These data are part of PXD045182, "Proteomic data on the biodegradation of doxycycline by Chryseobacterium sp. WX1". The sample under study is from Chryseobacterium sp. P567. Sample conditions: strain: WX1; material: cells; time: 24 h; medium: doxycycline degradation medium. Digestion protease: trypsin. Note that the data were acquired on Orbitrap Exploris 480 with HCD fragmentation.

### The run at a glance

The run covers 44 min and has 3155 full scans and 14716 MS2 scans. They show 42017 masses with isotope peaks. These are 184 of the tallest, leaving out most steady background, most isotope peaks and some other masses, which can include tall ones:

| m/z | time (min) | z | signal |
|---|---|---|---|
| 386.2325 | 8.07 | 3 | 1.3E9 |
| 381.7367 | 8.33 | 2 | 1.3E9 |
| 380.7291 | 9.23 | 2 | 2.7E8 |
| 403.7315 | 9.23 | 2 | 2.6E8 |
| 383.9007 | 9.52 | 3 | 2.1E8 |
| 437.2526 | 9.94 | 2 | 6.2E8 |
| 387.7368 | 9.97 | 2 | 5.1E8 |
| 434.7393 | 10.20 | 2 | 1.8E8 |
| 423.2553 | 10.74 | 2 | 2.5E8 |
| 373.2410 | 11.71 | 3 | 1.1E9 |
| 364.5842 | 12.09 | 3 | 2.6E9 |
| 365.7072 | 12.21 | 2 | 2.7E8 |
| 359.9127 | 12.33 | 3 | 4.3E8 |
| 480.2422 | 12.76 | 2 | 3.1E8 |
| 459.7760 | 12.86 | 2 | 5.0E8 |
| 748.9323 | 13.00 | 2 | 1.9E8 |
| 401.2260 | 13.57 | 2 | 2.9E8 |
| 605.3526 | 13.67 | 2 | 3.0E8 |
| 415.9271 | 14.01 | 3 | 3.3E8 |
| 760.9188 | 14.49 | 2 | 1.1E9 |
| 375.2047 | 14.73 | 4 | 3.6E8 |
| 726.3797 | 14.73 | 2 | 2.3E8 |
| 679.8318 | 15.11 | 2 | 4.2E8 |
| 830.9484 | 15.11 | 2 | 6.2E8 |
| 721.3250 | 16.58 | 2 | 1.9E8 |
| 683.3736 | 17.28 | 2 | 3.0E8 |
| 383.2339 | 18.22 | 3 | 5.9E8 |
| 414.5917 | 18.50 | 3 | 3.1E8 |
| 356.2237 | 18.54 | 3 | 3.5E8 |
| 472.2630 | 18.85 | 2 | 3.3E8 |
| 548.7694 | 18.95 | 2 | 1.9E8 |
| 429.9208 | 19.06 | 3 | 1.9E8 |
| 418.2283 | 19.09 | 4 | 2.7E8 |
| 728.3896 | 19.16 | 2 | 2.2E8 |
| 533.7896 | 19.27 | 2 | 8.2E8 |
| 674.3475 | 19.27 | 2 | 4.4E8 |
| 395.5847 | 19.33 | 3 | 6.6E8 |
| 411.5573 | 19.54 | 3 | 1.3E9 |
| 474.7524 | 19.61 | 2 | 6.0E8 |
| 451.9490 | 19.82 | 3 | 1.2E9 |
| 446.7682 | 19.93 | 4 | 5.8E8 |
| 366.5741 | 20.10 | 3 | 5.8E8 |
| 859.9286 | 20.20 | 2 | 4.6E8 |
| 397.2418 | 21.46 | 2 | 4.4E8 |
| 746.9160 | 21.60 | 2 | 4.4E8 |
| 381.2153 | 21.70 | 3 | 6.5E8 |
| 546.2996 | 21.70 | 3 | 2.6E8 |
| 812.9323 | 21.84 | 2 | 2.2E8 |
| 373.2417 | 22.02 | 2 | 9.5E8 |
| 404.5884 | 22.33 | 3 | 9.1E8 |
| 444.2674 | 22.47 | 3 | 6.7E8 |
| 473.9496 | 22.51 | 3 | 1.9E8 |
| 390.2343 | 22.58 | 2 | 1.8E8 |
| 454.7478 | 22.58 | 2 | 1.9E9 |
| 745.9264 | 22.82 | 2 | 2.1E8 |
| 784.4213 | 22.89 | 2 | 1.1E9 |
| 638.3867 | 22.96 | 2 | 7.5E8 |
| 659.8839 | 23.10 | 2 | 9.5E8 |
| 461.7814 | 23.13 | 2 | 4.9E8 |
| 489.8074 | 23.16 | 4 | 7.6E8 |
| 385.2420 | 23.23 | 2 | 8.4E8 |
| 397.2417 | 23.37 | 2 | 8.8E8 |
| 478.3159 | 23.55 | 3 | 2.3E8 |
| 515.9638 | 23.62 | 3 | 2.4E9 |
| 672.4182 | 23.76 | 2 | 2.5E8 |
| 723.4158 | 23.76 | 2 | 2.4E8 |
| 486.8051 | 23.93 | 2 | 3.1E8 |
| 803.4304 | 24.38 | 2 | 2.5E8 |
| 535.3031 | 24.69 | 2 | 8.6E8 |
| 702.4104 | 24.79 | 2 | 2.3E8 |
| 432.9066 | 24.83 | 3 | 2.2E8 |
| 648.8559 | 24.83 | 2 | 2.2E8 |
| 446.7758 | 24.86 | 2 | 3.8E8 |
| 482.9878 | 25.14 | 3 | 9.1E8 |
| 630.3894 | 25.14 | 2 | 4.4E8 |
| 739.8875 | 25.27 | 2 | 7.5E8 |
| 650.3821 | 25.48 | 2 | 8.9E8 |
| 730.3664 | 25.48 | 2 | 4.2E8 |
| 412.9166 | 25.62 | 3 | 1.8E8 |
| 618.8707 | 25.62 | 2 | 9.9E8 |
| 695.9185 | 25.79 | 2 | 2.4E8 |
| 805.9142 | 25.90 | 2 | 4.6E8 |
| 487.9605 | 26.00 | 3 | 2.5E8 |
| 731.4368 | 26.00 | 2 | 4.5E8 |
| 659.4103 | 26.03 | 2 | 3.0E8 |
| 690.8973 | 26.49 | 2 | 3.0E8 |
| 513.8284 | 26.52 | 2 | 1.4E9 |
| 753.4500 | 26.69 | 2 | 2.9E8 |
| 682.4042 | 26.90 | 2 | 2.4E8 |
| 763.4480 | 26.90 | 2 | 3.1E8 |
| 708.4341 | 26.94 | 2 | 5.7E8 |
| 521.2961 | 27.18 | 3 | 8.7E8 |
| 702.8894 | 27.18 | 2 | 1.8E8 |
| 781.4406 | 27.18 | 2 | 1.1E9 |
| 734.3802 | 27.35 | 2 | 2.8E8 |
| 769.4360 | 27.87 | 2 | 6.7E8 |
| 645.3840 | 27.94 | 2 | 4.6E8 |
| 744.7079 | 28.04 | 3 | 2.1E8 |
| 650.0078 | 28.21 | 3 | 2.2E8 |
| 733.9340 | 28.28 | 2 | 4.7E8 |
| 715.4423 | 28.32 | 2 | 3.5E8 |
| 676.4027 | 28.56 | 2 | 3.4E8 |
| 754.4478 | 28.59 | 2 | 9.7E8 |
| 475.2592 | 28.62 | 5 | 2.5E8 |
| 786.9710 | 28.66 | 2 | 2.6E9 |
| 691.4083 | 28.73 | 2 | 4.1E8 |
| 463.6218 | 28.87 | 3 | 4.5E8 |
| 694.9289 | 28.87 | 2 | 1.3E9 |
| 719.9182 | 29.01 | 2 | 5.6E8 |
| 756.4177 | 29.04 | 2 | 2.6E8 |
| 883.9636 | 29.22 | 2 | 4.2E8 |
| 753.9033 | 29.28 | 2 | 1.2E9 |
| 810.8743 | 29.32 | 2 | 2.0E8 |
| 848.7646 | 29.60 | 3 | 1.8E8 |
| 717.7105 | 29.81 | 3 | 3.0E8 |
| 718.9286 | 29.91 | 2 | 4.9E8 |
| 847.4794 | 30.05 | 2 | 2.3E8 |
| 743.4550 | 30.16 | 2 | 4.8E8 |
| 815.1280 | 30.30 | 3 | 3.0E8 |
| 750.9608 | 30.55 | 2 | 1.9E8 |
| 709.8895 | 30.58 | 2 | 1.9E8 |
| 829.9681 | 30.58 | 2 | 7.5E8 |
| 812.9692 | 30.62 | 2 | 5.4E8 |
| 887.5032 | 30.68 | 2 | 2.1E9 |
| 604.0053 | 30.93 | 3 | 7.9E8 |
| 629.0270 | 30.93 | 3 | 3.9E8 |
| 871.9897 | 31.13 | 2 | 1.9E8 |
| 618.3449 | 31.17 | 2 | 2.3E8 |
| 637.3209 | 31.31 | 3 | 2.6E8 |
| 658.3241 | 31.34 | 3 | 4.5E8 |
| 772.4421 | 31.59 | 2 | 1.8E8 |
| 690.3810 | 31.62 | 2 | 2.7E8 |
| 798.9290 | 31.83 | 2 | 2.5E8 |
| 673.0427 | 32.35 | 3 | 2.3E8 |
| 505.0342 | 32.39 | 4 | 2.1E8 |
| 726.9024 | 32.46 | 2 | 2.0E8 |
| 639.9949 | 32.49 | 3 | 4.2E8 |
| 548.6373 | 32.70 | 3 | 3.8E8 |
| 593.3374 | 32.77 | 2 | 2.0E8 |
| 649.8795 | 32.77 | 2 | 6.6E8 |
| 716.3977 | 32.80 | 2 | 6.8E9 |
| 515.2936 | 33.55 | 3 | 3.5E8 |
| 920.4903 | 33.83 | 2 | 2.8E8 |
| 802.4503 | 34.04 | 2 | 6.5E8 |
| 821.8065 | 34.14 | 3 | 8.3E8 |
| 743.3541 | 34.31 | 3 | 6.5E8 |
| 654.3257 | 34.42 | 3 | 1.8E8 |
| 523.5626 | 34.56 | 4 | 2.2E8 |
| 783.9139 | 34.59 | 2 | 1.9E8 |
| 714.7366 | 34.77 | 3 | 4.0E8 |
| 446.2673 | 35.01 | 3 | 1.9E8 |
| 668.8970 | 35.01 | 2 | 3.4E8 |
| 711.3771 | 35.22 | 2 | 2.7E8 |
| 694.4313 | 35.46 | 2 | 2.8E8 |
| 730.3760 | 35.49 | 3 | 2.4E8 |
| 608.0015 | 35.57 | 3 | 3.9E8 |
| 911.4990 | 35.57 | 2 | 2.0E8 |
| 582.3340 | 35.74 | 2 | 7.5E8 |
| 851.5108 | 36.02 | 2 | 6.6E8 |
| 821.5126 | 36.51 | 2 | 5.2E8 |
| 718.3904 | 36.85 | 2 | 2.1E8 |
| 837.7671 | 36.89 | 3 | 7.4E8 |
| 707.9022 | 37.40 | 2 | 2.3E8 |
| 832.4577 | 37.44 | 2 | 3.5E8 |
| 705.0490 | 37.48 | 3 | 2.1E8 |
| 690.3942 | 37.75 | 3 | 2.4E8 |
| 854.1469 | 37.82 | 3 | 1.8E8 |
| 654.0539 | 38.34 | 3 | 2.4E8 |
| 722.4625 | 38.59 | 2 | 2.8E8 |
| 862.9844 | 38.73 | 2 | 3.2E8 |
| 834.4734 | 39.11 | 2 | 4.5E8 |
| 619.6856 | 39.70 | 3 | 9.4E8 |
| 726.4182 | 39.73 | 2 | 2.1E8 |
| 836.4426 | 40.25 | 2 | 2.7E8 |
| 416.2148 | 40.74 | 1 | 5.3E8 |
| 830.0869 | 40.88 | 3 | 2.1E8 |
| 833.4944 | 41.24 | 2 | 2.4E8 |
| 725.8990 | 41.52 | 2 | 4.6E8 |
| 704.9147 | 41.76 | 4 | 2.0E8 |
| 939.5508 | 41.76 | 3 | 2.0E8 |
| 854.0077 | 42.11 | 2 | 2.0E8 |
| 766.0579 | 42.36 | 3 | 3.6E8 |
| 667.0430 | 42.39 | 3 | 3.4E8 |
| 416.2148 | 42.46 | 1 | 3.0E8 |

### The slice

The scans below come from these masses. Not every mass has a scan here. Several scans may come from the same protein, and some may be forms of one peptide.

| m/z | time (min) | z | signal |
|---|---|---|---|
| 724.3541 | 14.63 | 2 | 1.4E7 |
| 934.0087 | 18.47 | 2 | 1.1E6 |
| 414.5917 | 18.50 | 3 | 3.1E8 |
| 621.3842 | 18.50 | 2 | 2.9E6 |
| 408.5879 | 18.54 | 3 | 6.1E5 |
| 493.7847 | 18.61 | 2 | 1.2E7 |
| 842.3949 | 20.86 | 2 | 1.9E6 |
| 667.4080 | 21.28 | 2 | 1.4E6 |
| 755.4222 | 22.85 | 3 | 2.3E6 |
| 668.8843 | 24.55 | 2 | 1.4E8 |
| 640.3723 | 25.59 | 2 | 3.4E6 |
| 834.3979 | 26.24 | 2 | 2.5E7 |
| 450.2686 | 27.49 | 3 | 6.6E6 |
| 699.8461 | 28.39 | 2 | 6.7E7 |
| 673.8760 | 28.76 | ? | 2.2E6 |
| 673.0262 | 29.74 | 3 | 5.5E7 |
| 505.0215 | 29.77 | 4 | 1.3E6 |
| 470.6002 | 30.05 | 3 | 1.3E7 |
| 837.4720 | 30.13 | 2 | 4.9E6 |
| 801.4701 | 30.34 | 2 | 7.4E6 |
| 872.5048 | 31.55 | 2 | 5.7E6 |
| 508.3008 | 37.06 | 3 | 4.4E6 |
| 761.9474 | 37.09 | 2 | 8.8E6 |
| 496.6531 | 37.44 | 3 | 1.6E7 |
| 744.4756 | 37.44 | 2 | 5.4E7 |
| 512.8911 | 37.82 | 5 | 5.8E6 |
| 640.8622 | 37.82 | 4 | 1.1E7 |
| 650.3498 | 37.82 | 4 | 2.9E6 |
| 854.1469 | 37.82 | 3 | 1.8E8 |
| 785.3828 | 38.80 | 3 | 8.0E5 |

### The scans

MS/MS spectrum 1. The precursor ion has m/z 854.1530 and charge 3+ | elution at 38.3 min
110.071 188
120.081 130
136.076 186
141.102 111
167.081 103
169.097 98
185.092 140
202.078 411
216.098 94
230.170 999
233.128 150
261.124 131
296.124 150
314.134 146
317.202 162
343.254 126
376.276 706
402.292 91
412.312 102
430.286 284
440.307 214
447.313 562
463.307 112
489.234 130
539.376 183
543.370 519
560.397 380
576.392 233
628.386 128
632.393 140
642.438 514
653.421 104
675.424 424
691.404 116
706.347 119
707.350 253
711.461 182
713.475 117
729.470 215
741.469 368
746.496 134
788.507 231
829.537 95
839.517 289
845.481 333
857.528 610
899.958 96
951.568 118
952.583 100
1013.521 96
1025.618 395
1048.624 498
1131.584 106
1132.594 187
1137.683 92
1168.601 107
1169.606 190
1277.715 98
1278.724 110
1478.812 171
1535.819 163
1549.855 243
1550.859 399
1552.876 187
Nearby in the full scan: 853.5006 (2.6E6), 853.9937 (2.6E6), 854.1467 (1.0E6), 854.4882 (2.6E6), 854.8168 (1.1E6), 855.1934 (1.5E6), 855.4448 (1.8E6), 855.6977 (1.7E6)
Possible peptides:
1) (+229.16)-SILVSQPAPSESSPYLDIAK(+229.16), strong, 90%
Protein: Uroporphyrinogen-III synthase (EU348_17745, A0A411DUC1, Chryseobacterium indologenes)
Marked peaks: immonium Y 136.076 | int. PA-CO 141.102 | int. PS-H2O 167.081 | int. PA 169.097 | int. PS 185.092 | int. SQ 216.098 | cleaved tag 230.170 | int. PY-CO 233.128 | int. PY 261.124 | int. PSE-H2O 296.124 | int. PSE 314.134 | b1 317.202 | y1 376.276 | a2 402.292 | b2 430.286 | y2 447.313 | int. PYLD 489.234 | b3 543.370 | y3 560.397 | b4 642.438 | y4 675.424 | b5-H2O 711.461 | b5 729.470 | y5 788.507 | a6 829.537 | b6-H2O 839.517 | b6 857.528 | y6 951.568 | b8 1025.618 | y7 1048.624 | y12 1535.819

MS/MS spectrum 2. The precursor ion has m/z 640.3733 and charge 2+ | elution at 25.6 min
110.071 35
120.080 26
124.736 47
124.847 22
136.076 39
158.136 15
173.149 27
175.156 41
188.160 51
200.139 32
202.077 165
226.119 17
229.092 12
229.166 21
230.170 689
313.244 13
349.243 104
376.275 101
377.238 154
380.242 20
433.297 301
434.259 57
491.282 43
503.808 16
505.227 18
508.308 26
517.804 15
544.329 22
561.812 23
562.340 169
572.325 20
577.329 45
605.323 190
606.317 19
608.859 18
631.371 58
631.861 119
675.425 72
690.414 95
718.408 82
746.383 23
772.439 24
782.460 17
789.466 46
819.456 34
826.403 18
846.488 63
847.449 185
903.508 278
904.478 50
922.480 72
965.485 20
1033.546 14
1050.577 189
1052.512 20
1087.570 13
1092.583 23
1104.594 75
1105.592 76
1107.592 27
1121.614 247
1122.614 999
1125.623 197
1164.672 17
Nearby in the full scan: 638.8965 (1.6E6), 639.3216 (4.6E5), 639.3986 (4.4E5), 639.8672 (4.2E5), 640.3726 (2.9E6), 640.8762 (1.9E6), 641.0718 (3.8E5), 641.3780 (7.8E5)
Possible peptides:
1) (+229.16)-FGGNIEGK(+229.16), very strong, 99%
Protein: UDP-glucose 6-dehydrogenase (CRDW_29240, A0ABM8KA82, Chryseobacterium gambrini)
Marked peaks: immonium F 120.080 | int. GGN 229.092 | cleaved tag 230.170 | a1 349.243 | y1 376.275 | b1 377.238 | y2 433.297 | b2 434.259 | b3 491.282 | y3-H2O 544.329 | y3 562.340 | a4 577.329 | b4 605.323 | precursor-H2O++ 631.371 | precursor-NH3++ 631.861 | y4 675.425 | a5 690.414 | b5 718.408 | y5-NH3 772.439 | y5 789.466 | a6 819.456 | y6 846.488 | b6 847.449 | y7 903.508 | b7 904.478

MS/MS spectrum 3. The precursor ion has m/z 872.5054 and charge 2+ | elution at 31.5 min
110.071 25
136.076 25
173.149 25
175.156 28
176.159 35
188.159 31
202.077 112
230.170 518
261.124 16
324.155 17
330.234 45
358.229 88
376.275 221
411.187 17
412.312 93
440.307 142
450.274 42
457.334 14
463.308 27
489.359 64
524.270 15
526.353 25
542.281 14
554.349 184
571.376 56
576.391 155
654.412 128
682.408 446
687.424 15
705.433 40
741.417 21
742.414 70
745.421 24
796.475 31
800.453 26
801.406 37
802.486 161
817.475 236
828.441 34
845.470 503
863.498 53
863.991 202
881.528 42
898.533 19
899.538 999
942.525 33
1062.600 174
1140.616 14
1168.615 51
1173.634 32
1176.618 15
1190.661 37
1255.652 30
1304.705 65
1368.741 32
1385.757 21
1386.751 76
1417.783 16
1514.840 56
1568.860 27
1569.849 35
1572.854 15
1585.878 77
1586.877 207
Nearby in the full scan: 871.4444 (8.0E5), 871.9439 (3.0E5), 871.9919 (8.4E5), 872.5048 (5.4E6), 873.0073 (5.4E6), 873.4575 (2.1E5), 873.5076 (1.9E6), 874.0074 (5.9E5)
Possible peptides:
1) (+229.16)-PLNQYPPESLK(+229.16), very strong, 99%
Protein: DUF4294 domain-containing protein (EU348_21200, A0A411DTA9, Chryseobacterium indologenes)
Marked peaks: immonium Y 136.076 | cleaved tag 230.170 | int. YP 261.124 | int. PPE 324.155 | y1 376.275 | int. PPES 411.187 | a2 412.312 | b2 440.307 | y6++ 450.274 | y2 489.359 | int. PPESL 524.270 | a3 526.353 | b3 554.349 | y3 576.391 | a4 654.412 | b4 682.408 | y4-H2O 687.424 | y4 705.433 | y5 802.486 | a5 817.475 | b5-NH3 828.441 | b5 845.470 | precursor-H2O++ 863.498 | precursor-NH3++ 863.991 | y6-H2O 881.528 | y6 899.538 | b6 942.525 | y7 1062.600 | b8 1168.615 | y8-NH3 1173.634 | y8 1190.661 | b9 1255.652 | y9 1304.705 | b10 1368.741 | y10 1417.783

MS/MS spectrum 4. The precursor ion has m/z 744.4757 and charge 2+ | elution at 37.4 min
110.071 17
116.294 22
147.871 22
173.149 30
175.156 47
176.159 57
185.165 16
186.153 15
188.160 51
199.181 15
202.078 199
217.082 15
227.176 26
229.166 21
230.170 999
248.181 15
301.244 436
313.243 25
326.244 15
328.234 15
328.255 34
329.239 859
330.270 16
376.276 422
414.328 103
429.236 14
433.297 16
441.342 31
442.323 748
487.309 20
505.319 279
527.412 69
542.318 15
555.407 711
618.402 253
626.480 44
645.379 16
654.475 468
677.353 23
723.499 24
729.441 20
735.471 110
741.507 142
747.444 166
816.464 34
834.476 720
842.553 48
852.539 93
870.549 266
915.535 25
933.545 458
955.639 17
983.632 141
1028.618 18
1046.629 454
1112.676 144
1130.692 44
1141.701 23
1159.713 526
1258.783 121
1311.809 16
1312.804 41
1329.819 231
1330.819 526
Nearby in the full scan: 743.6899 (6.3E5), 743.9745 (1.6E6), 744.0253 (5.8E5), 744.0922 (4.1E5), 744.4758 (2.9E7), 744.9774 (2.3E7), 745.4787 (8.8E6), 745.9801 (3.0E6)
Possible peptides:
1) (+229.16)-VILVSEIEK(+229.16), very strong, 99%
Protein: UDP-glucose 6-dehydrogenase (CRDW_29240, A0ABM8KA82, Chryseobacterium gambrini)
Marked peaks: int. IL-CO 199.181 | int. SE 217.082 | int. IL 227.176 | cleaved tag 230.170 | a1 301.244 | int. ILV 326.244 | b1 329.239 | y1 376.276 | a2 414.328 | int. LVSE 429.236 | b2 442.323 | y2-H2O 487.309 | y2 505.319 | a3 527.412 | b3 555.407 | y3 618.402 | a4 626.480 | b4 654.475 | b5-H2O 723.499 | y4-H2O 729.441 | precursor-H2O++ 735.471 | b5 741.507 | y4 747.444 | y5-H2O 816.464 | y5 834.476 | a6 842.553 | b6-H2O 852.539 | b6 870.549 | y6-H2O 915.535 | y6 933.545 | a7 955.639 | b7 983.632 | y7-H2O 1028.618 | y7 1046.629 | b8 1112.676 | y8-H2O 1141.701 | y8 1159.713

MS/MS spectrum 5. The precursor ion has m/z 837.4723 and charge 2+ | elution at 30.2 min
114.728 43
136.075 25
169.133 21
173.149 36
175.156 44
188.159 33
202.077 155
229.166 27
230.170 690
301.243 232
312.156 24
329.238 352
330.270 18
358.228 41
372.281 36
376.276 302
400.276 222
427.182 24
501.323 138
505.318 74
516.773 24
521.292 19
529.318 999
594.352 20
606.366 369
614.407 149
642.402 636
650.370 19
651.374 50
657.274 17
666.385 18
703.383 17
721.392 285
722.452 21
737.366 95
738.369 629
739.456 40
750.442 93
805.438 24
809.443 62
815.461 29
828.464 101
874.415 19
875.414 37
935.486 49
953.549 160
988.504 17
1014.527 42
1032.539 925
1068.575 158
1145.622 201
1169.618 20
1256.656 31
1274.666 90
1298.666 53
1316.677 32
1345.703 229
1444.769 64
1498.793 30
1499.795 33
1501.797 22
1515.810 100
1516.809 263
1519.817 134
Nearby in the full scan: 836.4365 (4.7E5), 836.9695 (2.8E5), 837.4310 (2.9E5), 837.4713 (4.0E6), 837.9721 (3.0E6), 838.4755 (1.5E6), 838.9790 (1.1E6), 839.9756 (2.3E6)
Possible peptides:
1) (+229.16)-VAELPVDDTEK(+229.16), very strong, 99%
Protein: Pyridoxal phosphate-dependent aminotransferase (EG352_11195, A0AAD0YW12, Chryseobacterium indologenes)
Marked peaks: cleaved tag 230.170 | a1 301.243 | int. PVD 312.156 | b1 329.238 | a2 372.281 | y1 376.276 | b2 400.276 | int. PVDD 427.182 | a3 501.323 | y2 505.318 | y7++ 516.773 | b3 529.318 | y3 606.366 | a4 614.407 | b4 642.402 | int. PVDDTE 657.274 | y4-H2O 703.383 | y4 721.392 | b5 739.456 | precursor-H2O++ 828.464 | y6 935.486 | b7 953.549 | y7-H2O 1014.527 | y7 1032.539 | b8 1068.575 | y8 1145.622 | b9 1169.618 | y9-H2O 1256.656 | y9 1274.666 | b10 1298.666 | y10 1345.703

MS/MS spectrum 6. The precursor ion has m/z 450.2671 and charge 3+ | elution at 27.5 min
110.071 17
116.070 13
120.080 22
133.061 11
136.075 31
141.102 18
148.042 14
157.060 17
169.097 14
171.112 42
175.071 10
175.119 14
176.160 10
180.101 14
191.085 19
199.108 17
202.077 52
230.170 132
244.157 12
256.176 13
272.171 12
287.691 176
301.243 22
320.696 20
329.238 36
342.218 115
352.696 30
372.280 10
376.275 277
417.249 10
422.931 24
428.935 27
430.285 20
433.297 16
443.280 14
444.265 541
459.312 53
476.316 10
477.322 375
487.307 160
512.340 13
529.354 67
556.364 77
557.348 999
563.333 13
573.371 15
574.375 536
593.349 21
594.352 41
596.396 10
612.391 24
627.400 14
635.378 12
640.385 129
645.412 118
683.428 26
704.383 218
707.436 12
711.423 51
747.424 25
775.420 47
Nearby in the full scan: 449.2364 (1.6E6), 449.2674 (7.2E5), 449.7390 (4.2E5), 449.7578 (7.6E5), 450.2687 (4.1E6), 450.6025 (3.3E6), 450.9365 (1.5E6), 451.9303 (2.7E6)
Possible peptides:
1) (+229.16)-VDLM(+15.99)APTK(+229.16), very strong, 99%
Protein: Uroporphyrinogen-III synthase (EU348_17745, A0A411DUC1, Chryseobacterium indologenes)
Marked peaks: int. AP-CO 141.102 | int. AP 169.097 | int. PT-CO 171.112 | int. PT 199.108 | cleaved tag 230.170 | y3++ 287.691 | a1 301.243 | b1 329.238 | y1 376.275 | precursor-CH4SO+++ 428.935 | b2 444.265 | y2-H2O 459.312 | y2 477.322 | a3 529.354 | y3-H2O 556.364 | b3 557.348 | y3 574.375 | y4-H2O 627.400 | b4-CH4SO 640.385 | y4 645.412 | b4 704.383 | b5-CH4SO 711.423 | a5 747.424 | b5 775.420

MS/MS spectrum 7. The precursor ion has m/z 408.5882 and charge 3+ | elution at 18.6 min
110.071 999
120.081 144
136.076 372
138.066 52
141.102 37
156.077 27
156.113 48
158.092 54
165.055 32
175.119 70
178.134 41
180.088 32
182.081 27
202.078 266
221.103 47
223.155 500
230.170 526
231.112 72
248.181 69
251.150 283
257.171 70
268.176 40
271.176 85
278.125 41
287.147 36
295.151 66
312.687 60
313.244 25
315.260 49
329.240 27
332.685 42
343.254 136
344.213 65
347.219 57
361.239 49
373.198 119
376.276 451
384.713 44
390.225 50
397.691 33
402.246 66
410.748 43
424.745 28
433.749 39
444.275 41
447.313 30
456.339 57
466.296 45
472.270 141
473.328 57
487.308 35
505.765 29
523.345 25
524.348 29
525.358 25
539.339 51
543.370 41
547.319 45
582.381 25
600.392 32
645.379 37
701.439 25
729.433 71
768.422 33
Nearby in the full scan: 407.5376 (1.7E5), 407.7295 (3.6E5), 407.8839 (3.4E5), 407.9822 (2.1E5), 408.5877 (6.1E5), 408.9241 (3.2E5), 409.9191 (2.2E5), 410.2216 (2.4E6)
Possible peptides:
1) (+229.16)-IISGE(-18.01)HK(+229.16), strong, 85%
Protein: Glucose-6-phosphate isomerase (pgi, A0A411DP30, Chryseobacterium indologenes)
Marked peaks: immonium H 110.071 | cleaved tag 230.170 | y2++ 257.171 | y3++ 312.687 | a1 315.260 | y4-NH3++ 332.685 | b1 343.254 | y1 376.276 | y5++ 384.713 | b6++ 424.745 | b2 456.339 | b3-H2O 525.358 | b3 543.370 | b4-H2O 582.381 | b4 600.392 | y5 768.422

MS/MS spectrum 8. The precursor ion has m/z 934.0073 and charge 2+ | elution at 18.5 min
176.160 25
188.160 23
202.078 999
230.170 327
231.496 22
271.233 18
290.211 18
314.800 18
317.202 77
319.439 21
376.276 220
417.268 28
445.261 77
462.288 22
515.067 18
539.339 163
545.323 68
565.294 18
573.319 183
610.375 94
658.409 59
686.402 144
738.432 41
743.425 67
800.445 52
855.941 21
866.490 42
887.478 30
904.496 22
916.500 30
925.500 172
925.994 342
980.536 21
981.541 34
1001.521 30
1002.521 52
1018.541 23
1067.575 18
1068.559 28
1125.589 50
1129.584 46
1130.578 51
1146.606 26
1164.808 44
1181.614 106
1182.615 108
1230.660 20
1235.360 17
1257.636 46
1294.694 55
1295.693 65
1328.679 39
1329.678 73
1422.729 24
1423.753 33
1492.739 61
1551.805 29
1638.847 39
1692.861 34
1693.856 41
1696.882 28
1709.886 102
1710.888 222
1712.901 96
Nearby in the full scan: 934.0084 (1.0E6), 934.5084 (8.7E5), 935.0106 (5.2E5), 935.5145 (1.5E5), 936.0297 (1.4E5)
Possible peptides:
1) (+229.16)-SQQLGGSNQQAYK(+229.16), very strong, 99%
Protein: a variant or close relative of DUF4835 family protein (EU348_13575, A0A411DPA6, Chryseobacterium indologenes)
Marked peaks: cleaved tag 230.170 | b1 317.202 | y1 376.276 | a2 417.268 | b2 445.261 | y2 539.339 | a3 545.323 | b3 573.319 | y3 610.375 | a4 658.409 | b4 686.402 | y4 738.432 | b5 743.425 | b6 800.445 | y5 866.490 | b7 887.478 | precursor-NH3++ 925.500 | precursor-NH3++ M+1 925.994 | y6 980.536 | b8 1001.521 | y7 1067.575 | b9 1129.584 | b9 M+1 1130.578 | y9 1181.614 | y9 M+1 1182.615 | b10 1257.636 | y10 1294.694 | y10 M+1 1295.693 | b11 1328.679

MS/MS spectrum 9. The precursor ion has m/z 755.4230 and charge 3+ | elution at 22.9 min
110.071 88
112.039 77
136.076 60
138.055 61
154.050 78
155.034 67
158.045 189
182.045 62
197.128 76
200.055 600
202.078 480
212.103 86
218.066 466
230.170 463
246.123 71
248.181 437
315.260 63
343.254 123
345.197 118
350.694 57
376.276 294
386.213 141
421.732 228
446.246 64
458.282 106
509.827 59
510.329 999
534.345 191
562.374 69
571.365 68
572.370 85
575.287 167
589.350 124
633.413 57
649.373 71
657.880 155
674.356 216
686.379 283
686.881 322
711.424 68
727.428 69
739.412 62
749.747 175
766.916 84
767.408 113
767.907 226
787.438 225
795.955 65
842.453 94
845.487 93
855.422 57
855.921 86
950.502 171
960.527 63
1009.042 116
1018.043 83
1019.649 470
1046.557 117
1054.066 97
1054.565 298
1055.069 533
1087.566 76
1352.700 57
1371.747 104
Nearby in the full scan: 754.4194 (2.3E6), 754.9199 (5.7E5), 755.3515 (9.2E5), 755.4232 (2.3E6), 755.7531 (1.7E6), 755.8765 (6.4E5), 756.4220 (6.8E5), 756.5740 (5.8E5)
Possible peptides:
1) (+229.16)-DILDIIVFGDDAWSVK(+229.16), very weak, 35%
Protein: VWA domain-containing protein (QX233_21165, A0AAJ1R7A3, Chryseobacterium gambrini), if the peptide is right
Marked peaks: cleaved tag 230.170 | b1 345.197 | y1 376.276 | b2 458.282 | y3 562.374 | b3 571.365 | precursor-NH3+++ 749.747 | y15++ 960.527 | y10 1352.700

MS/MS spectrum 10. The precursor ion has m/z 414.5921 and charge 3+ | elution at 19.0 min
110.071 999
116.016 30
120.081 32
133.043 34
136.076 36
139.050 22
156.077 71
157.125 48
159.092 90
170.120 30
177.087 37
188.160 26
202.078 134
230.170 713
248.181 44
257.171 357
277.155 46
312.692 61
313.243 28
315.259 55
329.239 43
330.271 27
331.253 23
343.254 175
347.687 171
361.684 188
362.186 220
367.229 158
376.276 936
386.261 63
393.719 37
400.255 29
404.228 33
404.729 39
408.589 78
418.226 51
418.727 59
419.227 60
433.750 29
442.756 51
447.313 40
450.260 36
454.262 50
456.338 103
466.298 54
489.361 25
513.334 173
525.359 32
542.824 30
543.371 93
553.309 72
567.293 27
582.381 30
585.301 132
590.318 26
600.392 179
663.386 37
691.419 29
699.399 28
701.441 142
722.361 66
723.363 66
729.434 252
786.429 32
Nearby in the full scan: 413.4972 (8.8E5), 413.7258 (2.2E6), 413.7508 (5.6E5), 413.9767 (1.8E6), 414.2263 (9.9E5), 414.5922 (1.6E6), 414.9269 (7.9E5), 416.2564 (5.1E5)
Compared with scan 7, this peptide measures about 18.01 Da heavier. Recurring here: that scan's b1, b2, b3, b4, y1 and y2++. Shifted by that mass, divided by the ion's charge: that scan's b6++ to 433.750, y5 to 786.429, y5++ to 393.719.
Possible peptides:
1) (+229.16)-IISGEHK(+229.16), very strong, 98%
Protein: Glucose-6-phosphate isomerase (pgi, A0A411DP30, Chryseobacterium indologenes)
Marked peaks: immonium H 110.071 | cleaved tag 230.170 | y2++ 257.171 | a1 315.259 | b1 343.254 | y1 376.276 | y5++ 393.719 | precursor-H2O+++ 408.589 | b6++ 433.750 | y6++ 450.260 | b2 456.338 | y2 513.334 | b3-H2O 525.359 | b3 543.371 | b4-H2O 582.381 | b4 600.392 | y4 699.399 | a5 701.441 | b5 729.434 | y5 786.429

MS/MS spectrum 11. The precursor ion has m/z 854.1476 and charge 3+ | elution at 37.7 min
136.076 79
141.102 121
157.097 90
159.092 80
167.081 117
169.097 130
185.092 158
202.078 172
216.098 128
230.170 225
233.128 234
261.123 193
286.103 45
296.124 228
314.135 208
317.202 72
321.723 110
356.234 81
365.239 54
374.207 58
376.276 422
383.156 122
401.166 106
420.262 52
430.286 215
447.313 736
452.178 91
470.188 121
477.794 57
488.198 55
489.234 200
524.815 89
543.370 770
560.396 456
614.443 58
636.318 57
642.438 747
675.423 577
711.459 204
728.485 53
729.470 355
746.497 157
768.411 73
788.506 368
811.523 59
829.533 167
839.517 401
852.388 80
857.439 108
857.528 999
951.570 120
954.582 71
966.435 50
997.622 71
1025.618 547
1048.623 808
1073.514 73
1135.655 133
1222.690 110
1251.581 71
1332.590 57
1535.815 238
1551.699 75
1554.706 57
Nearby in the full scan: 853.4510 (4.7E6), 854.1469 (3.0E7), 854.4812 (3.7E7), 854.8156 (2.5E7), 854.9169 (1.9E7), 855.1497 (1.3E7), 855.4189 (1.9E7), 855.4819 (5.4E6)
The same precursor as scan 1. Recurring here: scan 1's y1, y2, y3, y4, y5, y6, y7 and y12.
Possible peptides:
1) (+229.16)-SILVSQPAPSESSPYLDIAK(+229.16), very strong, 99%
Protein: Uroporphyrinogen-III synthase (EU348_17745, A0A411DUC1, Chryseobacterium indologenes)
Marked peaks: immonium Y 136.076 | int. PA-CO 141.102 | int. PS-CO 157.097 | int. PS-H2O 167.081 | int. PA 169.097 | int. PS 185.092 | int. SQ 216.098 | cleaved tag 230.170 | int. PY-CO 233.128 | int. PY 261.123 | int. PSE-H2O 296.124 | int. PSE 314.135 | b1 317.202 | int. PYL 374.207 | y1 376.276 | int. PSES 401.166 | b2 430.286 | y2 447.313 | int. PSESS 488.198 | int. PYLD 489.234 | y7++ 524.815 | b3 543.370 | y3 560.396 | a4 614.443 | b4 642.438 | y4 675.423 | b5-H2O 711.459 | b5 729.470 | y12++ 768.411 | y5 788.506 | a6 829.533 | b6-H2O 839.517 | b6 857.528 | y6 951.570 | b7 954.582 | a8 997.622 | b8 1025.618 | y7 1048.623 | y8 1135.655 | y9 1222.690 | y12 1535.815

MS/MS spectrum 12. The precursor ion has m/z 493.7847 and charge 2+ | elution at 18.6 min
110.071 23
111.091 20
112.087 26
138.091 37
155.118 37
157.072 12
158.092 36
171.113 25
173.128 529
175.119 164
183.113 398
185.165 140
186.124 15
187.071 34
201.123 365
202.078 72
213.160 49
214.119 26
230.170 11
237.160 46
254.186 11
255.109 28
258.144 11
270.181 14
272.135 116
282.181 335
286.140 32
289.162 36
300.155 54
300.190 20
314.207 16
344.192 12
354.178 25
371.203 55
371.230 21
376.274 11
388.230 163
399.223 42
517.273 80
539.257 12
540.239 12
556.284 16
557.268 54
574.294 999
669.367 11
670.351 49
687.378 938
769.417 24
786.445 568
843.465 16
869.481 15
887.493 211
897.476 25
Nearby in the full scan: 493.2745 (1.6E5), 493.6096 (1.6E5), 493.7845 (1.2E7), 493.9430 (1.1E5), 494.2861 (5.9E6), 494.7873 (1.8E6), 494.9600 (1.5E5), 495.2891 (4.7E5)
Possible peptides:
1) VTVLGEVNR, very strong, 99%
Protein: Polysaccharide export protein (EG352_10425, A0AAD1DVR4, Chryseobacterium indologenes)
Marked peaks: immonium R-NH3 112.087 | y1-NH3 158.092 | int. LG 171.113 | a2 173.128 | y1 175.119 | b2-H2O 183.113 | int. VL-CO 185.165 | int. VN-CO 186.124 | int. GE 187.071 | b2 201.123 | int. VL 213.160 | int. VN 214.119 | int. VLG 270.181 | y2-NH3 272.135 | b3-H2O 282.181 | int. GEV 286.140 | y2 289.162 | int. LGE 300.155 | b3 300.190 | int. TVL 314.207 | y6++ 344.192 | y3-NH3 371.203 | int. TVLG 371.230 | y3 388.230 | int. VLGE 399.223 | y4 517.273 | y5-H2O 556.284 | y5-NH3 557.268 | y5 574.294 | y6-H2O 669.367 | y6-NH3 670.351 | y6 687.378 | y7-NH3 769.417 | y7 786.445 | y8-H2O 869.481 | y8 887.493

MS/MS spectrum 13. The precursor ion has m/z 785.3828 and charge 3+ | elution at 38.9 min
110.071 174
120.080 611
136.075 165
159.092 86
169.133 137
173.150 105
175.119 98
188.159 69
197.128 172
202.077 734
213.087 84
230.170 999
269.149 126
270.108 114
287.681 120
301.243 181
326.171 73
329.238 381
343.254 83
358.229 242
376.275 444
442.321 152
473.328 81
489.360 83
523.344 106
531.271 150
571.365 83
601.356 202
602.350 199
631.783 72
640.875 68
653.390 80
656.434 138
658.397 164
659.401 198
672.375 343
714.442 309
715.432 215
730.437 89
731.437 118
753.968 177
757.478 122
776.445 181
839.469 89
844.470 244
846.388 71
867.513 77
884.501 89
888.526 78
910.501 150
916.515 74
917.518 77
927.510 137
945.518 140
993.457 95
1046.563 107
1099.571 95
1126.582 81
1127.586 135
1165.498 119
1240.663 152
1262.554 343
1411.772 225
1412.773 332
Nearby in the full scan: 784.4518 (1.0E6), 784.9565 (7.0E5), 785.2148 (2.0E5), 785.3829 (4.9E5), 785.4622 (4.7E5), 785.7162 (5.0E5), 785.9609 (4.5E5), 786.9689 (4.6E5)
Possible peptides:
1) (+229.16)-QPFIETFPGDFSNNPMQR, very strong, 99%
Protein: Protein nucleotidyltransferase YdiU (ydiU, A0A411DRP9, Chryseobacterium indologenes)
Marked peaks: immonium F 120.080 | y1 175.119 | cleaved tag 230.170 | int. PGD 270.108 | b1 358.229 | y4 531.271 | b3 602.350 | y11++ 631.783 | b4 715.432 | b5 844.470 | y7 846.388 | b6-H2O 927.510 | b6 945.518 | y8 993.457 | y10 1165.498 | y11 1262.554

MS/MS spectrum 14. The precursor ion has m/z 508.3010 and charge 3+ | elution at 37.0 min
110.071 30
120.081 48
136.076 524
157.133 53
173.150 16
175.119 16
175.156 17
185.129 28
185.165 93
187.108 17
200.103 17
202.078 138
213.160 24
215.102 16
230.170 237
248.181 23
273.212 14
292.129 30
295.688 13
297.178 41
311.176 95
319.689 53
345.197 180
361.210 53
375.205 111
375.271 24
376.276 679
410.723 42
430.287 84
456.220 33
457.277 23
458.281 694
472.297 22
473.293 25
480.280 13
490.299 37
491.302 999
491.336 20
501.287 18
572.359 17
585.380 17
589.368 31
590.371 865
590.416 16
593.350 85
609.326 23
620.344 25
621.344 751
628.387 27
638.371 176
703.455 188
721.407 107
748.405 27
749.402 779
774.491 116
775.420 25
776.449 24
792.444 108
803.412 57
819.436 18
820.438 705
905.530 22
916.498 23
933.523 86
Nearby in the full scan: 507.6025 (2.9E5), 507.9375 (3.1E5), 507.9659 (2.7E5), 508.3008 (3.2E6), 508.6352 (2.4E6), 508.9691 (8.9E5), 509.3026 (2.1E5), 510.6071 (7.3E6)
Possible peptides:
1) (+229.16)-DLYQALVDK(+229.16), very strong, 99%
Protein: Glyoxylate/hydroxypyruvate reductase B (EU348_10285, A0A411DMG2, Chryseobacterium indologenes)
Marked peaks: immonium Y 136.076 | int. AL-CO 157.133 | int. AL 185.129 | int. LV-CO 185.165 | int. VD-CO 187.108 | int. QA 200.103 | int. LV 213.160 | int. VD 215.102 | cleaved tag 230.170 | int. YQ 292.129 | y3++ 295.688 | b1 345.197 | y1 376.276 | a2 430.287 | b2 458.281 | y2-H2O 473.293 | y2 491.302 | y3-H2O 572.359 | y3 590.371 | a3 593.350 | b3 621.344 | y4 703.455 | a4 721.407 | b4 749.402 | y5 774.491 | a5 792.444 | b5-NH3 803.412 | b5 820.438 | a6 905.530 | b6-NH3 916.498 | b6 933.523

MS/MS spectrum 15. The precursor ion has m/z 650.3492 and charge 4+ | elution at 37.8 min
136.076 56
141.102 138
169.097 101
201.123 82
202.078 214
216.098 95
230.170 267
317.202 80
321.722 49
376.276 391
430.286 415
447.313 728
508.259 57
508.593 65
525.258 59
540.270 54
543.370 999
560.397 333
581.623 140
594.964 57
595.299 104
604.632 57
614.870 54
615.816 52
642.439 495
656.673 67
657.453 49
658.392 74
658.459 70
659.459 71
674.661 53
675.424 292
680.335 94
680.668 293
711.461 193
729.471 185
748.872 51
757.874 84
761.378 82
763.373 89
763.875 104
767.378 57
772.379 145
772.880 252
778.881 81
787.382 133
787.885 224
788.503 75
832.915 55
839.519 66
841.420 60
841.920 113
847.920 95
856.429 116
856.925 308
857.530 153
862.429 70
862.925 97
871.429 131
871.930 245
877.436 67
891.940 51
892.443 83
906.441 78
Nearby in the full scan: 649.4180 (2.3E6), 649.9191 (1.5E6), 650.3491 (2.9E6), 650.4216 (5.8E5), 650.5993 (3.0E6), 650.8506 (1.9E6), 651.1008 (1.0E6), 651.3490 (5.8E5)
Against scan 1, this peptide measures about 37.93 Da heavier. Shared peaks include that scan's b4, b5, b6, y1, y2, y3, y4 and y5.
Possible peptides:
1) (+229.16)-SILVSQPAPSESSPYLDIAK(+229.16) + a calcium ion in place of two protons (+37.947 Da) (site open), strong, 90%
Protein: Uroporphyrinogen-III synthase (EU348_17745, A0A411DUC1, Chryseobacterium indologenes)
Marked peaks: immonium Y 136.076 | int. PA-CO 141.102 | int. PA 169.097 | int. SQ 216.098 | cleaved tag 230.170 | b1 317.202 | y1 376.276 | b2 430.286 | y2 447.313 | b3 543.370 | y3 560.397 | b4 642.439 | y4-NH3 658.392 | y4 675.424 | b5-H2O 711.461 | b5 729.471 | y12++ 787.382 | y12++ M+1 787.885 | y5 788.503 | b6-H2O 839.519 | b6 857.530 | y14-H2O++ 862.429 | y14-NH3++ 862.925 | y14++ 871.429 | y14++ M+1 871.930

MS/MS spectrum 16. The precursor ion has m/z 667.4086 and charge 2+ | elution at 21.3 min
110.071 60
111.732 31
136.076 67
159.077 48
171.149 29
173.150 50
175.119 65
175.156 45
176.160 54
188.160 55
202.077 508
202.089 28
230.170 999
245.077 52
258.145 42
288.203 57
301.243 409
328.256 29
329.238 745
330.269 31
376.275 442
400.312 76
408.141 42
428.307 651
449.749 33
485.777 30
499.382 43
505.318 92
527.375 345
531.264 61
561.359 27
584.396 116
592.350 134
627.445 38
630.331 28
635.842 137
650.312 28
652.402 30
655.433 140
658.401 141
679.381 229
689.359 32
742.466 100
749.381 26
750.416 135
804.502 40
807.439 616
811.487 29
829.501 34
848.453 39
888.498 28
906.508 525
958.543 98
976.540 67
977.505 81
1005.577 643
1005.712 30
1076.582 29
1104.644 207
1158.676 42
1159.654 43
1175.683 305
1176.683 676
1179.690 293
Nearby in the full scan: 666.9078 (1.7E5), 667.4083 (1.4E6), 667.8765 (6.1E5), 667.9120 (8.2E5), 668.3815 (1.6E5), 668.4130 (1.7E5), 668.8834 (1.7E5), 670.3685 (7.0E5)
Possible peptides:
1) (+229.16)-VVVGASSEK(+229.16), very strong, 99%
Protein: UDP-glucose 6-dehydrogenase (CRDW_29240, A0ABM8KA82, Chryseobacterium gambrini)
Marked peaks: int. AS 159.077 | cleaved tag 230.170 | a1 301.243 | b1 329.238 | y1 376.275 | a2 400.312 | b2 428.307 | a3 499.382 | y2 505.318 | b3 527.375 | b4 584.396 | y3 592.350 | b5 655.433 | precursor-H2O++ 658.401 | y4 679.381 | b6 742.466 | y5 750.416 | y6 807.439 | b7-H2O 811.487 | b7 829.501 | y7-H2O 888.498 | y7 906.508 | b8 958.543 | y8 1005.577

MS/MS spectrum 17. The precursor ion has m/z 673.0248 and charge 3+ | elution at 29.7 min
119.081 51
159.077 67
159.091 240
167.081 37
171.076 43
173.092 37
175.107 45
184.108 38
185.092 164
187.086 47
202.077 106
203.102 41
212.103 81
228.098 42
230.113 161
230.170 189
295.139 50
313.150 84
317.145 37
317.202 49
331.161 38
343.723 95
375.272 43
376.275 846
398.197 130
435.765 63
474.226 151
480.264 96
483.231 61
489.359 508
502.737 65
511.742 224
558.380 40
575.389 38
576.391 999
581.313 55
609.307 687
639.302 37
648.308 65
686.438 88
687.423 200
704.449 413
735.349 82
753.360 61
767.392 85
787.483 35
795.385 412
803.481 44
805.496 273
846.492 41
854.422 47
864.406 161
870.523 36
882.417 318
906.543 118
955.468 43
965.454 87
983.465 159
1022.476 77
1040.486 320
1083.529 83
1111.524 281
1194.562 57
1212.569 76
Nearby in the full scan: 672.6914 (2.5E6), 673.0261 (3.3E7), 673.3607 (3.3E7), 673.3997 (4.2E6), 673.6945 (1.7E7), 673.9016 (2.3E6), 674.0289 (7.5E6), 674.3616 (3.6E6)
Possible peptides:
1) (+229.16)-SYEWSTGATTQSIK(+229.16), very strong, 99%
Protein: Gliding motility-associated C-terminal domain-containing protein (EU348_17505, A0A411DRC3, Chryseobacterium indologenes)
Marked peaks: int. TG 159.077 | immonium W 159.091 | int. AT 173.092 | int. TT-CO 175.107 | int. TT-H2O 185.092 | int. TT 203.102 | int. TQ-H2O 212.103 | int. TQ 230.113 | cleaved tag 230.170 | int. TTQ-H2O 313.150 | int. TQS 317.145 | b1 317.202 | int. TTQ 331.161 | y4-H2O++ 343.723 | y1 376.275 | b2 480.264 | y2 489.359 | y3-H2O 558.380 | y3 576.391 | a3 581.313 | b3 609.307 | y4-H2O 686.438 | y4-NH3 687.423 | y4 704.449 | a4 767.392 | y5-H2O 787.483 | b4 795.385 | y5 805.496 | a5 854.422 | b5-H2O 864.406 | b5 882.417 | y6 906.543 | a6 955.468 | b6-H2O 965.454 | b6 983.465 | b7-H2O 1022.476 | b7 1040.486 | a8 1083.529 | b8 1111.524 | b9-H2O 1194.562 | b9 1212.569

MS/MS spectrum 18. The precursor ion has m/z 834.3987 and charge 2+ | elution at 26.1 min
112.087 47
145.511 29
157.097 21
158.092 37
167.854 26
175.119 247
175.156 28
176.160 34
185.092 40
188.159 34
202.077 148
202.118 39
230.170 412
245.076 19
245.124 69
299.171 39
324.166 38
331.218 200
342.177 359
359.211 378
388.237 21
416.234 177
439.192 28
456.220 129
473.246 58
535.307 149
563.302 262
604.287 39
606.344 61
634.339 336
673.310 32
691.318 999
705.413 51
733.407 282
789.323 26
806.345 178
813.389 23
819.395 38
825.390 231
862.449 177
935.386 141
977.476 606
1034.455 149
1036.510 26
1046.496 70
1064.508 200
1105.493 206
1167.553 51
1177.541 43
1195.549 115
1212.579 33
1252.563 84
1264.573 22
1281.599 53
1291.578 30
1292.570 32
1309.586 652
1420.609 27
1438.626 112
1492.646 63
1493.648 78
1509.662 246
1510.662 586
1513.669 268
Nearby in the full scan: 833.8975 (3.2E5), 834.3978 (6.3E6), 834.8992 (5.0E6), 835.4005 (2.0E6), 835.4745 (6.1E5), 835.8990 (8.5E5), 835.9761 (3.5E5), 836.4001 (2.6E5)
Possible peptides:
1) (+229.16)-EGFAVEDSMNPSR, very strong, 99%
Protein: a variant or close relative of UDP-glucose 6-dehydrogenase (CRDW_29240, A0ABM8KA82, Chryseobacterium gambrini)
Marked peaks: immonium R-NH3 112.087 | int. PS-CO 157.097 | y1-NH3 158.092 | y1 175.119 | int. PS 185.092 | cleaved tag 230.170 | int. ED 245.076 | y2-NH3 245.124 | a1 331.218 | y3-NH3 342.177 | b1 359.211 | a2 388.237 | b2 416.234 | y4-NH3 456.220 | y4 473.246 | a3 535.307 | b3 563.302 | y5 604.287 | a4 606.344 | b4 634.339 | y6-H2O 673.310 | y6 691.318 | a5 705.413 | b5 733.407 | y7-NH3 789.323 | y7 806.345 | precursor-H2O++ 825.390 | b6 862.449 | y8 935.386 | b7 977.476 | y9 1034.455 | a8 1036.510 | b8-H2O 1046.496 | b8 1064.508 | y10 1105.493 | a9 1167.553 | b9-H2O 1177.541 | b9 1195.549 | y11 1252.563 | a10 1281.599 | b10-H2O 1291.578 | b10-NH3 1292.570 | b10 1309.586

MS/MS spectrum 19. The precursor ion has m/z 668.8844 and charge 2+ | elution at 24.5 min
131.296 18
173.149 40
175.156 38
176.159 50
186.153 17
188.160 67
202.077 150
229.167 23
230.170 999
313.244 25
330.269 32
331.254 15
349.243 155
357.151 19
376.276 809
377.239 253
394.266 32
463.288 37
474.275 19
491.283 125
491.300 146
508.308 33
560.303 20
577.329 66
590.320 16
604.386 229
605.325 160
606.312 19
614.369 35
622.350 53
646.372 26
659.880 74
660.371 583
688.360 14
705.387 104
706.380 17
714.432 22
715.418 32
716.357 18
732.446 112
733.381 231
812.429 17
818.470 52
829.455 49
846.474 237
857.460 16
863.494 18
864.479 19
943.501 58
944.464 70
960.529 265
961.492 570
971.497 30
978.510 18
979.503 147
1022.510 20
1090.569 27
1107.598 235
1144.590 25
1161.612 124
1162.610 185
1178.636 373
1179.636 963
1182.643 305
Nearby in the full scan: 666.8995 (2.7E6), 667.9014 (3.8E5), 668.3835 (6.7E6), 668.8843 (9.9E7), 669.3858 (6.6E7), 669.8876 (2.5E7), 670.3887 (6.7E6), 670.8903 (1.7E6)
Possible peptides:
1) (+229.16)-FNNQLDK(+229.16), strong, 90%
Protein: DUF4294 domain-containing protein (EU348_21200, A0A411DTA9, Chryseobacterium indologenes)
Marked peaks: cleaved tag 230.170 | a1 349.243 | int. NNQ 357.151 | y1 376.276 | b1 377.239 | a2 463.288 | y2-NH3 474.275 | b2 491.283 | y2 491.300 | a3 577.329 | y3 604.386 | b3 605.325 | precursor-H2O++ 659.880 | precursor-NH3++ 660.371 | a4 705.387 | y4-H2O 714.432 | y4-NH3 715.418 | b4-NH3 716.357 | y4 732.446 | b4 733.381 | a5 818.470 | b5 846.474 | b6-NH3 944.464 | y6 960.529 | b6 961.492

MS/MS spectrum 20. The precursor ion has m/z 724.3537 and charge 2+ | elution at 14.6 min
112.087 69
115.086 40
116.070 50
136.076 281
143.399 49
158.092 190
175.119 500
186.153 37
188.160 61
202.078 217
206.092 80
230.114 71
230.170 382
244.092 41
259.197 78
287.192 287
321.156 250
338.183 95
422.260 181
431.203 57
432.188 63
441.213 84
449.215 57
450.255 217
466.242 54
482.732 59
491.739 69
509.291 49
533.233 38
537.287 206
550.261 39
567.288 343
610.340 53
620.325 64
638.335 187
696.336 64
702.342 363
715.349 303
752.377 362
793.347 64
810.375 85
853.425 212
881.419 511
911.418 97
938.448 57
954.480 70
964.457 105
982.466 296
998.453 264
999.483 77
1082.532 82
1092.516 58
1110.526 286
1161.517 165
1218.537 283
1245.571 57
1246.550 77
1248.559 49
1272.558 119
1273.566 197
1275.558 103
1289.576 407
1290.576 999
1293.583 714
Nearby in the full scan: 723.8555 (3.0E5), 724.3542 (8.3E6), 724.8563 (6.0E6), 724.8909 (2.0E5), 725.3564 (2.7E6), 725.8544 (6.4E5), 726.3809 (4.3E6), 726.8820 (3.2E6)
Possible peptides:
1) (+229.16)-GYSTNETQYR, very strong, 99%
Protein: LysM peptidoglycan-binding domain-containing protein (EU348_17210, A0A411DU55, Chryseobacterium indologenes)
Marked peaks: immonium R-NH3 112.087 | immonium Y 136.076 | y1-NH3 158.092 | y1 175.119 | int. TQ 230.114 | cleaved tag 230.170 | int. NE 244.092 | a1 259.197 | b1 287.192 | y2-NH3 321.156 | y2 338.183 | a2 422.260 | y3-NH3 449.215 | b2 450.255 | y3 466.242 | a3 509.291 | b3 537.287 | y4-NH3 550.261 | y4 567.288 | a4 610.340 | b4-H2O 620.325 | b4 638.335 | y5 696.336 | precursor-H2O++ 715.349 | b5 752.377 | y6-NH3 793.347 | y6 810.375 | a6 853.425 | b6 881.419 | y7 911.418 | b7-H2O 964.457 | b7 982.466 | y8 998.453 | a8 1082.532 | b8-H2O 1092.516 | b8 1110.526 | y9 1161.517

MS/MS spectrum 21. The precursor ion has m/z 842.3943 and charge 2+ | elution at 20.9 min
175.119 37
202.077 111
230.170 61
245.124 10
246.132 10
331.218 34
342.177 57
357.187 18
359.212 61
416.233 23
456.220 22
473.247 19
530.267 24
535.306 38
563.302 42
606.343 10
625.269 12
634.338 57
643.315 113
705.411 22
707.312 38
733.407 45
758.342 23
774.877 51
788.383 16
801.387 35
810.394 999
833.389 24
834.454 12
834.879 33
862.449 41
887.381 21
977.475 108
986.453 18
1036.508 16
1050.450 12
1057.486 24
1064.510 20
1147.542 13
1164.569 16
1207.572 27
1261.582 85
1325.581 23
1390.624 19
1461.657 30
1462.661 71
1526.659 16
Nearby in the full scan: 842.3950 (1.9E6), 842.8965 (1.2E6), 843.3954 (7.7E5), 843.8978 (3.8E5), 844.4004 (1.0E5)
Compared with scan 18, the neutral mass is about 15.99 Da heavier. The peaks in common include that scan's b3, b4, b5, b6, b7, b8, y1 and y4. Shifted by that mass: that scan's b10 to 1325.581, y6 to 707.312, y9 to 1050.450.
Possible peptides:
1) (+229.16)-EGFAVEDSM(+15.99)NPSR, very strong, 99%
Protein: a variant or close relative of UDP-glucose 6-dehydrogenase (CRDW_29240, A0ABM8KA82, Chryseobacterium gambrini)
Marked peaks: y1 175.119 | cleaved tag 230.170 | y2-NH3 245.124 | a1 331.218 | y3-NH3 342.177 | b1 359.212 | b2 416.233 | y4-NH3 456.220 | y4 473.247 | a3 535.306 | b3 563.302 | a4 606.343 | b4 634.338 | y6-CH4SO 643.315 | a5 705.411 | y6 707.312 | b5 733.407 | y7-CH4SO 758.342 | precursor-CH4SO++ 810.394 | precursor-H2O++ 833.389 | a6 834.454 | b6 862.449 | y8-CH4SO 887.381 | b7 977.475 | y9-CH4SO 986.453 | a8 1036.508 | y9 1050.450 | y10-CH4SO 1057.486 | b8 1064.510 | b9-CH4SO 1147.542 | y12-CH4SO 1261.582 | b10 1325.581

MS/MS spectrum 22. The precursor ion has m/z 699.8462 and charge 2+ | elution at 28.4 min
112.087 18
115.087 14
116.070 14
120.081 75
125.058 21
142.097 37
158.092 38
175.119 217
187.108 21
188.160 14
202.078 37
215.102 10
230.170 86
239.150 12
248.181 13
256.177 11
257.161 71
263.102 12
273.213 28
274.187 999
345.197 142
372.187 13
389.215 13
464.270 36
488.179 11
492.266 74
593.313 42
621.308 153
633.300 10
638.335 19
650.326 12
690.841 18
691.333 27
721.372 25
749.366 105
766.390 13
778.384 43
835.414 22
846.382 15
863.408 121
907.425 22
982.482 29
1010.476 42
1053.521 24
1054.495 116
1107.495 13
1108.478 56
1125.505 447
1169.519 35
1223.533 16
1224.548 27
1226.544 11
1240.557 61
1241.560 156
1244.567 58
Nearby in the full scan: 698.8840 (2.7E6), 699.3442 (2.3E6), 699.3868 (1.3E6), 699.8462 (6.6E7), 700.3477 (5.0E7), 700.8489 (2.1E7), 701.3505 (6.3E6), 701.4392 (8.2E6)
Possible peptides:
1) (+229.16)-DFEQNFDVR, very strong, 99%
Protein: 6-phosphofructokinase (AOB46_05370, A0A0N0ZZB5, Chryseobacterium indologenes)
Marked peaks: immonium R-NH3 112.087 | immonium F 120.081 | y1-NH3 158.092 | y1 175.119 | int. DV-CO 187.108 | int. DV 215.102 | cleaved tag 230.170 | y2-H2O 256.177 | y2-NH3 257.161 | int. FD 263.102 | y2 274.187 | b1 345.197 | y3-NH3 372.187 | y3 389.215 | a2 464.270 | b2 492.266 | a3 593.313 | b3 621.308 | y5-NH3 633.300 | y5 650.326 | precursor-H2O++ 690.841 | precursor-NH3++ 691.333 | a4 721.372 | b4 749.366 | y6 778.384 | a5 835.414 | b5-NH3 846.382 | b5 863.408 | y7 907.425 | a6 982.482 | b6 1010.476 | y8 1054.495 | b7-H2O 1107.495 | b7-NH3 1108.478 | b7 1125.505

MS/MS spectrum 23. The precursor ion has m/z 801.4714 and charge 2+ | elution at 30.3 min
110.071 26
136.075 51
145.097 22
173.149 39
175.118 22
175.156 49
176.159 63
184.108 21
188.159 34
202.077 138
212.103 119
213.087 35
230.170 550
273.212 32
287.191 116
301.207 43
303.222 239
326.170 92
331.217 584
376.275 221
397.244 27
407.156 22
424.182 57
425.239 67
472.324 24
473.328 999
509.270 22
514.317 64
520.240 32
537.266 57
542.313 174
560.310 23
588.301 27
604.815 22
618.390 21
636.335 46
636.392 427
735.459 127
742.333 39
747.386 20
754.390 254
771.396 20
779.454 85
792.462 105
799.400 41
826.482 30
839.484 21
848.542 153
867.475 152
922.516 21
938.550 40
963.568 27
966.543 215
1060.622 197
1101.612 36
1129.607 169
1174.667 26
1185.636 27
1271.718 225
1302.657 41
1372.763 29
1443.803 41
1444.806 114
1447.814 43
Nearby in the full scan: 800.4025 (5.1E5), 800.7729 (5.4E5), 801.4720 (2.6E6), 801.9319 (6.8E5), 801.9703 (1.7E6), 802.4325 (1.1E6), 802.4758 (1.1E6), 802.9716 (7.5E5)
Possible peptides:
1) (+229.16)-TPNPDLVYPK(+229.16), very strong, 99%
Protein: SusE outer membrane protein domain-containing protein (EU348_09375, A0A411DLY6, Chryseobacterium indologenes)
Marked peaks: immonium Y 136.075 | int. PN-CO 184.108 | int. PN 212.103 | int. PD 213.087 | cleaved tag 230.170 | a1 303.222 | int. PDL 326.170 | b1 331.217 | y1 376.275 | int. PNPD 424.182 | int. PDLV 425.239 | y2 473.328 | a3 514.317 | int. PNPDL 537.266 | b3 542.313 | int. PDLVY 588.301 | int. PNPDLV 636.335 | y3 636.392 | y4 735.459 | b5 754.390 | precursor-H2O++ 792.462 | a6 839.484 | y5 848.542 | b6 867.475 | a7 938.550 | y6 963.568 | b7 966.543 | y7 1060.622 | a8 1101.612 | b8 1129.607 | y8 1174.667 | y9 1271.718

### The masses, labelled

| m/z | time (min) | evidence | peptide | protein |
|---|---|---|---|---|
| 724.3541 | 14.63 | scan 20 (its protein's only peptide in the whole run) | (+229.16)-GYSTNETQYR | LysM peptidoglycan-binding domain-containing protein (A0A411DU55) (rests on one peptide) |
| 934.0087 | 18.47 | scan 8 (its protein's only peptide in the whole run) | (+229.16)-SQQLGGSNQQAYK(+229.16) | a variant or close relative of DUF4835 family protein (A0A411DPA6) (rests on one peptide) |
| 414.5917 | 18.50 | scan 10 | (+229.16)-IISGEHK(+229.16) | pgi |
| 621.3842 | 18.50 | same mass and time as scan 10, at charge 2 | (+229.16)-IISGEHK(+229.16) | pgi |
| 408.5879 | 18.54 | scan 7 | (+229.16)-IISGE(-18.01)HK(+229.16) | pgi |
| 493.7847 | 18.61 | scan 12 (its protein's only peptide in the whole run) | VTVLGEVNR | Polysaccharide export protein (A0AAD1DVR4) (rests on one peptide) |
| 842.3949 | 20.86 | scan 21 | (+229.16)-EGFAVEDSM(+15.99)NPSR | a variant or close relative of UDP-glucose 6-dehydrogenase (A0ABM8KA82) |
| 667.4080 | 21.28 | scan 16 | (+229.16)-VVVGASSEK(+229.16) | UDP-glucose 6-dehydrogenase (A0ABM8KA82) |
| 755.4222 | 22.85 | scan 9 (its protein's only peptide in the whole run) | (+229.16)-DILDIIVFGDDAWSVK(+229.16) (only a guess) | VWA domain-containing protein (A0AAJ1R7A3), if the peptide is right (rests on one peptide) |
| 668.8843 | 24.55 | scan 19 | (+229.16)-FNNQLDK(+229.16) | DUF4294 domain-containing protein (A0A411DTA9) |
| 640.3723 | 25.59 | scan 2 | (+229.16)-FGGNIEGK(+229.16) | UDP-glucose 6-dehydrogenase (A0ABM8KA82) |
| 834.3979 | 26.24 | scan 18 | (+229.16)-EGFAVEDSMNPSR | a variant or close relative of UDP-glucose 6-dehydrogenase (A0ABM8KA82) |
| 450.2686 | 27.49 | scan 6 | (+229.16)-VDLM(+15.99)APTK(+229.16) | Uroporphyrinogen-III synthase (A0A411DUC1) |
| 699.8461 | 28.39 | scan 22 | (+229.16)-DFEQNFDVR | 6-phosphofructokinase (A0A0N0ZZB5) |
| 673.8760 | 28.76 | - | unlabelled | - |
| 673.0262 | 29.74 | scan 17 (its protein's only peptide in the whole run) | (+229.16)-SYEWSTGATTQSIK(+229.16) | Gliding motility-associated C-terminal domain-containing protein (A0A411DRC3) (rests on one peptide) |
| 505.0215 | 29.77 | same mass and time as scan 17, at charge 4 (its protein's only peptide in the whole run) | (+229.16)-SYEWSTGATTQSIK(+229.16) | Gliding motility-associated C-terminal domain-containing protein (A0A411DRC3) (rests on one peptide) |
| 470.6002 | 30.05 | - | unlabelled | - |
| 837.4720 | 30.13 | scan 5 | (+229.16)-VAELPVDDTEK(+229.16) | Pyridoxal phosphate-dependent aminotransferase (A0AAD0YW12) |
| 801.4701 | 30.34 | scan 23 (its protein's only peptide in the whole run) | (+229.16)-TPNPDLVYPK(+229.16) | SusE outer membrane protein domain-containing protein (A0A411DLY6) (rests on one peptide) |
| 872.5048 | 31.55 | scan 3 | (+229.16)-PLNQYPPESLK(+229.16) | DUF4294 domain-containing protein (A0A411DTA9) |
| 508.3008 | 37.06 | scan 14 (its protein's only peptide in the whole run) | (+229.16)-DLYQALVDK(+229.16) | Glyoxylate/hydroxypyruvate reductase B (A0A411DMG2) (rests on one peptide) |
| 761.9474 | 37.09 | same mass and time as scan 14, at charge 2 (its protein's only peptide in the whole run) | (+229.16)-DLYQALVDK(+229.16) | Glyoxylate/hydroxypyruvate reductase B (A0A411DMG2) (rests on one peptide) |
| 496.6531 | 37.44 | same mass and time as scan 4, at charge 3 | (+229.16)-VILVSEIEK(+229.16) | UDP-glucose 6-dehydrogenase (A0ABM8KA82) |
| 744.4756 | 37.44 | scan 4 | (+229.16)-VILVSEIEK(+229.16) | UDP-glucose 6-dehydrogenase (A0ABM8KA82) |
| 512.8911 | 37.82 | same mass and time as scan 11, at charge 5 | (+229.16)-SILVSQPAPSESSPYLDIAK(+229.16) | Uroporphyrinogen-III synthase (A0A411DUC1) |
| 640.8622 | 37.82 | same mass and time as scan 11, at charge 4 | (+229.16)-SILVSQPAPSESSPYLDIAK(+229.16) | Uroporphyrinogen-III synthase (A0A411DUC1) |
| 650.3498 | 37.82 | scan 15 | (+229.16)-SILVSQPAPSESSPYLDIAK(+229.16) with a calcium ion in place of two protons (+37.947 Da) (unlocalised) | Uroporphyrinogen-III synthase (A0A411DUC1) |
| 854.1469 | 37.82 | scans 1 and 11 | (+229.16)-SILVSQPAPSESSPYLDIAK(+229.16) | Uroporphyrinogen-III synthase (A0A411DUC1) |
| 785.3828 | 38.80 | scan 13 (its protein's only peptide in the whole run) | (+229.16)-QPFIETFPGDFSNNPMQR | ydiU (rests on one peptide) |

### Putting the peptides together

- Scans 1, 6, 11 and 15: 2 peptides of Uroporphyrinogen-III synthase (EU348_17745, A0A411DUC1, Chryseobacterium indologenes). These scans cover residues 5-24 and 221-228 of its 246 residues.
- Scans 2, 4, 16, 18 and 21: 4 peptides of UDP-glucose 6-dehydrogenase (CRDW_29240, A0ABM8KA82, Chryseobacterium gambrini) or of its close relatives.
- Scans 3 and 19: 2 peptides of DUF4294 domain-containing protein (EU348_21200, A0A411DTA9, Chryseobacterium indologenes). These scans cover residues 29-39 and 79-85 of its 234 residues.